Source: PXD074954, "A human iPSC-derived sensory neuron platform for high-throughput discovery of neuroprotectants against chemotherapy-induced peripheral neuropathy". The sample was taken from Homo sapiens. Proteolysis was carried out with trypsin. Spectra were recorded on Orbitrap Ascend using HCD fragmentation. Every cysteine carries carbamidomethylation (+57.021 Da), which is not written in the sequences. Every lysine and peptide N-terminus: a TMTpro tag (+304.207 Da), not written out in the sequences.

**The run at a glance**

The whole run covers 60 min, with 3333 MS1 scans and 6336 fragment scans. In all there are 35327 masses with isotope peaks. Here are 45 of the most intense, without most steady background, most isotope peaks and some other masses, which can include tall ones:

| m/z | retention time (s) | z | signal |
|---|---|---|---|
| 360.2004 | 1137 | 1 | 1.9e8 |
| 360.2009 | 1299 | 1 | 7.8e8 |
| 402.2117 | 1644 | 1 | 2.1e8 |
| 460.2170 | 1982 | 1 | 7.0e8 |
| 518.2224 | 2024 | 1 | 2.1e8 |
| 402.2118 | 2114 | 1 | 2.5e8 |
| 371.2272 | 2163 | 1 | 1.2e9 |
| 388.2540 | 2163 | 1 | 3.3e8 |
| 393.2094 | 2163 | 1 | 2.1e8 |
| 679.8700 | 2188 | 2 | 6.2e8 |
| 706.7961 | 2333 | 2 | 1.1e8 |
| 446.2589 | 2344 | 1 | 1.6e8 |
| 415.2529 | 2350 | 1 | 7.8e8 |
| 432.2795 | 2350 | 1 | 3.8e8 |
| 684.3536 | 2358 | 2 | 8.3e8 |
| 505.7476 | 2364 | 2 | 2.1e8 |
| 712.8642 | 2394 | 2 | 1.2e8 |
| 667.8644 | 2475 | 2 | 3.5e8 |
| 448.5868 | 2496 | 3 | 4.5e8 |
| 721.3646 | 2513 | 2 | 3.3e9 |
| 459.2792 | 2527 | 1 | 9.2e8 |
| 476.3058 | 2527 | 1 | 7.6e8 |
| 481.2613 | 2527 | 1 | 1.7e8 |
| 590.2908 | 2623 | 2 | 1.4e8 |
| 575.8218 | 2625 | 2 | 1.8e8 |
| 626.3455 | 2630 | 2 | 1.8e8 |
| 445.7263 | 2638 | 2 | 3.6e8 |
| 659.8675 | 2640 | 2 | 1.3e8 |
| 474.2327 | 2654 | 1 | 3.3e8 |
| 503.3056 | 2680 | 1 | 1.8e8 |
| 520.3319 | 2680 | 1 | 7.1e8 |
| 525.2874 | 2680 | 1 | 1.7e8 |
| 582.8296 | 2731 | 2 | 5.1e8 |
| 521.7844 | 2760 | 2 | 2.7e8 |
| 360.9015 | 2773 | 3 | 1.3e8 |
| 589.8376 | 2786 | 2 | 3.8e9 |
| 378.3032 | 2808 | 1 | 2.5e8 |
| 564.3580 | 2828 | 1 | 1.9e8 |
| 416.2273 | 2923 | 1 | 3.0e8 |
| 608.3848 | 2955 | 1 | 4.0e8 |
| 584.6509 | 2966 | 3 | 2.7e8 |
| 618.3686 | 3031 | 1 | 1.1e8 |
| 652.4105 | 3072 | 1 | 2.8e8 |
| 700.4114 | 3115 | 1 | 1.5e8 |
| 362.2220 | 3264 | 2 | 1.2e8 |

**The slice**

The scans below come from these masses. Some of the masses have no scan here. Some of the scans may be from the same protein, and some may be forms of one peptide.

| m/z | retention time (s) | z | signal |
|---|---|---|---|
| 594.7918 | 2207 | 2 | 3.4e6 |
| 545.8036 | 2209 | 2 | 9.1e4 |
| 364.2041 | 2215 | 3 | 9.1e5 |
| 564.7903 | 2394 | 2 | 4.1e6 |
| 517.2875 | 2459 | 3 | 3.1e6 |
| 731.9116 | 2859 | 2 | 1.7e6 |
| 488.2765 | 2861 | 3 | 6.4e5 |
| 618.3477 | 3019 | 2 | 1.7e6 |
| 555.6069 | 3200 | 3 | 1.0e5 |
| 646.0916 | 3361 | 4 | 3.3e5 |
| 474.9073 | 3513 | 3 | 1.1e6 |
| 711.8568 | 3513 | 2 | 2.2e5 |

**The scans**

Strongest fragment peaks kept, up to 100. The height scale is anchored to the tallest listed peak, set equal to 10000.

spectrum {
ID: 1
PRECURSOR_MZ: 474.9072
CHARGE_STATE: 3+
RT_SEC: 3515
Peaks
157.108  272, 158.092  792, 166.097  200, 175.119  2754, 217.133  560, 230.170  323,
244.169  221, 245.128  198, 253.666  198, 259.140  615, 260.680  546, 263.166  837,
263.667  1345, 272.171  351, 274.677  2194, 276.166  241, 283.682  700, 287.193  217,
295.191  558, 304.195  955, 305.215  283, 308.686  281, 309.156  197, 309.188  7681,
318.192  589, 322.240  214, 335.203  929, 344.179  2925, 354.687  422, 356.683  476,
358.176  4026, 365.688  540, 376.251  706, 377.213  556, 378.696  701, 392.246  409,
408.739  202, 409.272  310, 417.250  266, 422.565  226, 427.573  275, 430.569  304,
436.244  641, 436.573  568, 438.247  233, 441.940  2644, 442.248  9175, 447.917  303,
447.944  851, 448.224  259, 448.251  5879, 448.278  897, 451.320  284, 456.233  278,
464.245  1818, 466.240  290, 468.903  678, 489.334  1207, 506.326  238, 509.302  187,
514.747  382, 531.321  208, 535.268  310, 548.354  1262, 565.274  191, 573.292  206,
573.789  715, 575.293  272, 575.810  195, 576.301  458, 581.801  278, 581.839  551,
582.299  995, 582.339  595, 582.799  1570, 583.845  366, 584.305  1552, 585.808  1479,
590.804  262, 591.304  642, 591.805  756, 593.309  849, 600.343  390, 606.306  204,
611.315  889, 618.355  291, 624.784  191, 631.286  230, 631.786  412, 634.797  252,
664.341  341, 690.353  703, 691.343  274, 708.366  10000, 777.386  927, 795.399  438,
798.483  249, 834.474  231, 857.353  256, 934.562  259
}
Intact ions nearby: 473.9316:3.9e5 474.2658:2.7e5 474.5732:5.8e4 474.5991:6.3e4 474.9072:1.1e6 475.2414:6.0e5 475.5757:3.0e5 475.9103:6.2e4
Assignment: SRS[+79.9663]PFSTTR
Confidence in the match: near certain
Fragment assignments: y1-H2O 157.108 | y1-NH3 158.092 | y1 175.119 | int PF-CO 217.133 | int PF 245.128 | y2-NH3 259.140 | b2^2+ 274.677 | y2 276.166 | whole tag 305.215 | b3-H3PO4^2+ 309.188 | y6^2+ 354.687 | b3^2+ 358.176 | y3 377.213 | b1 392.246 | prec-H3PO4^3+ 442.248 | y4 464.245 | prec-H2O^3+ 468.903 | b6-H2O^2+ 514.747 | b2-NH3 531.321 | b7-H2O^2+ 565.274 | b8-H3PO4^2+ 575.810 | y5-H2O 593.309 | y5 611.315 | y6-H2O 690.353 | y6-NH3 691.343 | y6 708.366 | y7-H3PO4 777.386 | y7-H2O 857.353

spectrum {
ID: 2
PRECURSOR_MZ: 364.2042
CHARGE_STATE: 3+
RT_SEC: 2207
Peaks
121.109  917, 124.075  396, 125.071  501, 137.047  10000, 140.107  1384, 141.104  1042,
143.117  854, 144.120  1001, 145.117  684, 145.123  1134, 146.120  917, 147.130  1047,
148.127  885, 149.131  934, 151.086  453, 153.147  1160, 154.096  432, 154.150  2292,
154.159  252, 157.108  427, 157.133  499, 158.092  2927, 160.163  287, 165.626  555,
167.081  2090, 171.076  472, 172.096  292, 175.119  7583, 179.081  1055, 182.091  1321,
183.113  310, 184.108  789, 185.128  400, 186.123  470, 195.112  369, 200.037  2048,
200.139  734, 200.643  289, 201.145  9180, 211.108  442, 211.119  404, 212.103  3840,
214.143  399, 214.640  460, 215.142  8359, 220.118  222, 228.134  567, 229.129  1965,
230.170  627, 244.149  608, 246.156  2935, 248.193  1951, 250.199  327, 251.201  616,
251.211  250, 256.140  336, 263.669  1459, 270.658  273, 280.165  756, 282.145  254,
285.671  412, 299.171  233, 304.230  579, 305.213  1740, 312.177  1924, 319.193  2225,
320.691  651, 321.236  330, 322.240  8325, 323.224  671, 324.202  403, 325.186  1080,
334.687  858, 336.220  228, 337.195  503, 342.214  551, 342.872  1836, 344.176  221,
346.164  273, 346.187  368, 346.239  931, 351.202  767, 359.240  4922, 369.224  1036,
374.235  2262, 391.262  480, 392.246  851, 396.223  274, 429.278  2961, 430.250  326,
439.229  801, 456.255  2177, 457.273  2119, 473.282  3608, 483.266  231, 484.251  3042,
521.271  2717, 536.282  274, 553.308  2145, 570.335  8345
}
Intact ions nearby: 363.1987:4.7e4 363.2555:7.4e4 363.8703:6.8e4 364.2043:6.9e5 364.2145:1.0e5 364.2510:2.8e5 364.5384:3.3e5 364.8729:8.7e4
Assignment: S[-18.0106]M[+15.9949]PNLAR
Confidence in the match: very likely
Fragment assignments: y1-H2O 157.108 | y1-NH3 158.092 | y1 175.119 | y2-NH3 229.129 | y2 246.156 | y5^2+ 285.671 | int NLA 299.171 | whole tag 305.213 | int PNL 325.186 | y3-NH3 342.214 | prec-CH4SO^3+ 342.872 | a1 346.239 | y3 359.240 | b1 374.235 | int PNLA 396.223 | y4-NH3 456.255 | b2-CH4SO 457.273 | y4 473.282 | b2 521.271 | y5-NH3 553.308 | y5 570.335

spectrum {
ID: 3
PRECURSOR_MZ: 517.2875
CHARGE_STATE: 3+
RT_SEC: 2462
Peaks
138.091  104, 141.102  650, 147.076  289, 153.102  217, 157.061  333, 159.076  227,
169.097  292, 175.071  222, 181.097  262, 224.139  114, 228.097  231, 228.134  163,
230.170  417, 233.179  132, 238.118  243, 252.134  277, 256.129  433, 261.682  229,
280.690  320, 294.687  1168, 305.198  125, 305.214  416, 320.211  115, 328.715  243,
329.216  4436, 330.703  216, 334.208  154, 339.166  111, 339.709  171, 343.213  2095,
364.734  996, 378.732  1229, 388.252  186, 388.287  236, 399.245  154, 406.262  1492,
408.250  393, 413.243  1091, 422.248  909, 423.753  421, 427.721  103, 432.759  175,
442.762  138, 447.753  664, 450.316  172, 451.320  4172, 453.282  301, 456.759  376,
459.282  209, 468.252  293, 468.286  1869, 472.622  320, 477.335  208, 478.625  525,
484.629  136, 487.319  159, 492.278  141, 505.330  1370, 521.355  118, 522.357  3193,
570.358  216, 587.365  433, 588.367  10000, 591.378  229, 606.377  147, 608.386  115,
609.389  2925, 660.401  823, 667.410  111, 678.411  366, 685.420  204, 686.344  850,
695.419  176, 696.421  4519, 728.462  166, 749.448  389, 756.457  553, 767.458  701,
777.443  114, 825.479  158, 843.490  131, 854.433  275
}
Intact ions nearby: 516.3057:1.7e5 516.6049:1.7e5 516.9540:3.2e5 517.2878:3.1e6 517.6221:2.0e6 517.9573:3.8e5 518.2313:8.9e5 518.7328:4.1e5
Assignment: TVT[+79.9663]PASSAK
Confidence in the match: near certain
Fragment assignments: int PA-CO 141.102 | int SS-CO 147.076 | int SS-H2O 157.061 | int AS 159.076 | int PA 169.097 | int SS 175.071 | int PAS-H2O 238.118 | int PAS 256.129 | y2^2+ 261.682 | y3^2+ 305.198 | whole tag 305.214 | y4-H2O^2+ 339.709 | b1 406.262 | y6-H2O^2+ 423.753 | y6^2+ 432.759 | y1 451.320 | a2 477.335 | prec-H3PO4^3+ 484.629 | b2-H2O 487.319 | b2 505.330 | y2 522.357 | b3-H3PO4 588.367 | y3-H2O 591.378 | y3 609.389 | y4-H2O 678.411 | b4-H3PO4 685.420 | b3 686.344 | y4 696.421 | y5-H2O 749.448 | b5-H3PO4 756.457 | y5 767.458 | b6-H3PO4 843.490 | b5 854.433

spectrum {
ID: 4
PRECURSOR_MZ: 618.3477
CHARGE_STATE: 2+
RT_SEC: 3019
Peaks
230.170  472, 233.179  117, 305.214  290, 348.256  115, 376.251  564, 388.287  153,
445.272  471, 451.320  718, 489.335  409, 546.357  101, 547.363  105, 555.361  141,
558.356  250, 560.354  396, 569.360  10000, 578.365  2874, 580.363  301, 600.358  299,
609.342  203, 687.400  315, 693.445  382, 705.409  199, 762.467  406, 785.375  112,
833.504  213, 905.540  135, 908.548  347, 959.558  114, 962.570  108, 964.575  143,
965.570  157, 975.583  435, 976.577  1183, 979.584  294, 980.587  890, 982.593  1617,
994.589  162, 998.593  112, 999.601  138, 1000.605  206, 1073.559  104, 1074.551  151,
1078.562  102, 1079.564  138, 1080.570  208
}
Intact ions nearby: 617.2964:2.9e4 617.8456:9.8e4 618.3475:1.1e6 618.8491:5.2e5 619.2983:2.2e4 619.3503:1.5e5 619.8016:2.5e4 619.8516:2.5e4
Assignment: no reliable match

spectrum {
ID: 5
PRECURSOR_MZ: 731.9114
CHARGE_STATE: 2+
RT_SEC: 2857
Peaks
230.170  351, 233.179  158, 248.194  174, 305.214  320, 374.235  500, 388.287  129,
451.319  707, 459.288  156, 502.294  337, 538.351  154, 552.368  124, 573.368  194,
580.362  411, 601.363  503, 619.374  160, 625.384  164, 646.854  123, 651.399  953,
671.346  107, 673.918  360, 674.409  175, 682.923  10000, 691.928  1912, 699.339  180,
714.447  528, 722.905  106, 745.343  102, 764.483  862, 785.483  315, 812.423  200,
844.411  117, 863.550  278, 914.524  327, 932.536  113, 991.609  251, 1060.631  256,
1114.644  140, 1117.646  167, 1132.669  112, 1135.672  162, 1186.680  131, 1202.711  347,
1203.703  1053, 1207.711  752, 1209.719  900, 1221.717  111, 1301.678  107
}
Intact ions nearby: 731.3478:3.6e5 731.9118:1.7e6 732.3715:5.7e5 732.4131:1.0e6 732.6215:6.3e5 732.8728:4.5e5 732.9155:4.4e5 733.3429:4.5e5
Assignment: S[+79.9663]QVIAEK
Confidence in the match: near certain
Fragment assignments: whole tag 305.214 | y4-NH3^2+ 374.235 | y1 451.319 | b2-H3PO4 502.294 | y2 580.362 | b3-H3PO4 601.363 | y3 651.399 | a3 671.346 | prec-H3PO4^2+ 682.923 | b3 699.339 | b4-H3PO4 714.447 | prec-H2O^2+ 722.905 | y4 764.483 | b5-H3PO4 785.483 | b4 812.423 | y5 863.550 | b6-H3PO4 914.524 | y6 991.609

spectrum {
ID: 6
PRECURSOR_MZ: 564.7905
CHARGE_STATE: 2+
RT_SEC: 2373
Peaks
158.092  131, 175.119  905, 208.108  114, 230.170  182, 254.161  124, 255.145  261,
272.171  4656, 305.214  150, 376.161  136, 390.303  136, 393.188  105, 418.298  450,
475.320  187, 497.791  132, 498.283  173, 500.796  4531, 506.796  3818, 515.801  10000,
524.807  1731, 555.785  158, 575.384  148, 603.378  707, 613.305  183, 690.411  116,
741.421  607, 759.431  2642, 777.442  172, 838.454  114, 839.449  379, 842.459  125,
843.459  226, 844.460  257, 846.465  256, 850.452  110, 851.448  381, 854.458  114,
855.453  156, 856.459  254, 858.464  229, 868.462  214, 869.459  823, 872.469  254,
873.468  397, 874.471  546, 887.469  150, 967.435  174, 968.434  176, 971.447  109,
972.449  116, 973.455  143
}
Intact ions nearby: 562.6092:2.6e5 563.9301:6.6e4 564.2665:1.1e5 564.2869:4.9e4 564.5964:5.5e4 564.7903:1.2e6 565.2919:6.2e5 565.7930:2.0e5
Assignment: LGQSS[+79.9663]PR
Confidence in the match: near certain
Fragment assignments: y1-NH3 158.092 | y1 175.119 | y2-H2O 254.161 | y2-NH3 255.145 | y2 272.171 | whole tag 305.214 | a1 390.303 | b1 418.298 | b2 475.320 | prec-H3PO4^2+ 515.801 | prec-H2O^2+ 555.785 | a3 575.384 | b3 603.378 | y6-H3PO4 613.305 | b4 690.411 | b5-H3PO4 759.431

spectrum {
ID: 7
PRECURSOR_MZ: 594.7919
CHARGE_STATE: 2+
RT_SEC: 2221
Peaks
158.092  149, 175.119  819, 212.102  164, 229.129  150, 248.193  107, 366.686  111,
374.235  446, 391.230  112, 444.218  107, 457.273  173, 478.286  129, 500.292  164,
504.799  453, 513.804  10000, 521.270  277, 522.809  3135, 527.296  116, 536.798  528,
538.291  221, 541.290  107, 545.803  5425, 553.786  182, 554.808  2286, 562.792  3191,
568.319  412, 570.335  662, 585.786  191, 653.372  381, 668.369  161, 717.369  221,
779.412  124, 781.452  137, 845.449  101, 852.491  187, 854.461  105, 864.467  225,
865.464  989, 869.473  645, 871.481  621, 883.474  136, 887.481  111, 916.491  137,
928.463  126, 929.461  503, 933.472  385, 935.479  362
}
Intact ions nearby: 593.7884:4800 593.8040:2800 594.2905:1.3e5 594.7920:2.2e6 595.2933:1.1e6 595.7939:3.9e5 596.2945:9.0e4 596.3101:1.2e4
Assignment: S[+79.9663]M[+15.9949]PNLAR
Confidence in the match: near certain
Fragment assignments: y1-NH3 158.092 | y1 175.119 | y2-NH3 229.129 | a1 444.218 | b2-H3PO4 521.270 | prec-H3PO4^2+ 545.803 | prec-CH4SO^2+ 562.792 | y5 570.335 | prec-H2O^2+ 585.786 | y6-CH4SO 653.372 | y6 717.369 | b5-H3PO4 845.449 | b6-H3PO4 916.491

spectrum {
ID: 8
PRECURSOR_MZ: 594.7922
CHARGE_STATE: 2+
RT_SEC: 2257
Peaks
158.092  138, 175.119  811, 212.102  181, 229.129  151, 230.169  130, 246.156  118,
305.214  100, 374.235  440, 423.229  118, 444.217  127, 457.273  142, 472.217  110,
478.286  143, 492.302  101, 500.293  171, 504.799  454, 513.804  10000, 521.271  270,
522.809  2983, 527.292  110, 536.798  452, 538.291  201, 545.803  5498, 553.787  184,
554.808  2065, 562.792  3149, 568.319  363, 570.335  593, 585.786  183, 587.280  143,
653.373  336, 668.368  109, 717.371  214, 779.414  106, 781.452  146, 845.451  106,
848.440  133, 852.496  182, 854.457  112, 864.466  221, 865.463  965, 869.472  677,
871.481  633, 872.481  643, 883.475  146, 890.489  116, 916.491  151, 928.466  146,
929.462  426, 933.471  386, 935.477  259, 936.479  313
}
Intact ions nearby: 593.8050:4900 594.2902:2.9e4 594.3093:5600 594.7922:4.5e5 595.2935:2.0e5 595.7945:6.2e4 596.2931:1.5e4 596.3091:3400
The same precursor as scan 7. Recurring here: scan 7's y1, y5 and y6.
Assignment: S[+79.9663]M[+15.9949]PNLAR
Confidence in the match: near certain
Fragment assignments: y1-NH3 158.092 | y1 175.119 | y2-NH3 229.129 | y2 246.156 | whole tag 305.214 | a1 444.217 | b1 472.217 | b2-H3PO4 521.271 | prec-H3PO4^2+ 545.803 | prec-CH4SO^2+ 562.792 | y5 570.335 | prec-H2O^2+ 585.786 | y6-CH4SO 653.373 | y6 717.371 | b5-H3PO4 845.451 | b6-H3PO4 916.491

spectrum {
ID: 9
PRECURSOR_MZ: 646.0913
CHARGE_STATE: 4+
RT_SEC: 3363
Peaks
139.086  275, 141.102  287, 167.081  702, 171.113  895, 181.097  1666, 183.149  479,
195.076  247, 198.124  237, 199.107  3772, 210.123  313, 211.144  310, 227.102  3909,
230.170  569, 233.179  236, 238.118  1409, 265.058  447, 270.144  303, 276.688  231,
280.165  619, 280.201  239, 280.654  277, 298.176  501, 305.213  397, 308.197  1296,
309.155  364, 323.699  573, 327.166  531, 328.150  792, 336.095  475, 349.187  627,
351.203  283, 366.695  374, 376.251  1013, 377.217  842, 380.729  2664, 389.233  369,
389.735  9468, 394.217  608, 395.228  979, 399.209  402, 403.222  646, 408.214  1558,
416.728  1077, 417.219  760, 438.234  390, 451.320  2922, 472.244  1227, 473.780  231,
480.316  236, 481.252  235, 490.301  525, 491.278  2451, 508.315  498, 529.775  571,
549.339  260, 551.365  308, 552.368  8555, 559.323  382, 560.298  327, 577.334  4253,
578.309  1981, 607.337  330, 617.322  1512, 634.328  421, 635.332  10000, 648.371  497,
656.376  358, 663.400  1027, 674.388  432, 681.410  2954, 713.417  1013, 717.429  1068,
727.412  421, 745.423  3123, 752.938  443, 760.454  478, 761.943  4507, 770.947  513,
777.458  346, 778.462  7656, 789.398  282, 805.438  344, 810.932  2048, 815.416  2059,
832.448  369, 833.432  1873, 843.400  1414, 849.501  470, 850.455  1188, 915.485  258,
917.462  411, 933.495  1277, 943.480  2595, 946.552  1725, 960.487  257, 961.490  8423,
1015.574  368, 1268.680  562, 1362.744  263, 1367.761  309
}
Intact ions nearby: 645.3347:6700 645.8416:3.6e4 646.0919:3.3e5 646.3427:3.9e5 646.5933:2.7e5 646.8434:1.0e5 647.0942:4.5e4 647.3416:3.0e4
Assignment: ADSGPTQPPLSLS[+79.9663]PAPETK
Confidence in the match: likely
Lower-ranked matches: ADSGPTQPPLS[+79.9663]LSPAPETK [long shot]
Fragment assignments for the first candidate: int PT-CO 171.113 | int PT-H2O 181.097 | int PL-CO 183.149 | int PT 199.107 | int PL 211.144 | int PE 227.102 | int S[+79.9663]P 265.058 | y2^2+ 276.688 | int PLS-H2O 280.165 | int PLS 298.176 | whole tag 305.213 | int PPL 308.197 | int PTQ-H2O 309.155 | int PTQ 327.166 | int PET 328.150 | int S[+79.9663]PA 336.095 | b1 376.251 | y4-H2O^2+ 380.729 | y4^2+ 389.735 | int PPLS 395.228 | y1 451.320 | y6^2+ 473.780 | b2 491.278 | int PPLSL 508.315 | y2 552.368 | b3-H2O 560.298 | b3 578.309 | a4 607.337 | b4-H2O 617.322 | b4 635.332 | y3-H2O 663.400 | y3 681.410 | y11-H3PO4^2+ 713.417 | y4-H2O 760.454 | y12-H3PO4^2+ 761.943 | y4 778.462 | a6 805.438 | y12^2+ 810.932 | b6-H2O 815.416 | b6 833.432 | y5 849.501 | a7 933.495 | b7-H2O 943.480 | y6 946.552 | b7 961.490 | y7-H3PO4 1015.574 | b10 1268.680

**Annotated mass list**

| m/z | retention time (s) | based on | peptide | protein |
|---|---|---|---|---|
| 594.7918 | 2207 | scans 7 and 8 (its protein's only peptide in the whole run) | S[+79.9663]M[+15.9949]PNLAR | SLAIN1 (rests on one peptide) |
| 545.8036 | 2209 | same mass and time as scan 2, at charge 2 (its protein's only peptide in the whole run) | S[-18.0106]M[+15.9949]PNLAR | SLAIN1 (rests on one peptide) |
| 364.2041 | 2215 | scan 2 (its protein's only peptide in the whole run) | S[-18.0106]M[+15.9949]PNLAR | SLAIN1 (rests on one peptide) |
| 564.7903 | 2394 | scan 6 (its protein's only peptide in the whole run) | LGQSS[+79.9663]PR | NAV2 (rests on one peptide) |
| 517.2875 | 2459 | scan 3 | TVT[+79.9663]PASSAK | DPYSL2 |
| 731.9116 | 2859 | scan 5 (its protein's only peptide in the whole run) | S[+79.9663]QVIAEK | DOCK5 (rests on one peptide) |
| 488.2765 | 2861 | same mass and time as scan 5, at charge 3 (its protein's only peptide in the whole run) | S[+79.9663]QVIAEK | DOCK5 (rests on one peptide) |
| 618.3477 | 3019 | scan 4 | not assigned | - |
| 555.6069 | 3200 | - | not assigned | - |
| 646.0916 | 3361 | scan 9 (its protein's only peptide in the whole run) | ADSGPTQPPLSLS[+79.9663]PAPETK (site uncertain) | SEC16A (rests on one peptide) |
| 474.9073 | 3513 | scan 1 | SRS[+79.9663]PFSTTR | PJA1 |
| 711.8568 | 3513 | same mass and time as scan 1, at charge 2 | SRS[+79.9663]PFSTTR | PJA1 |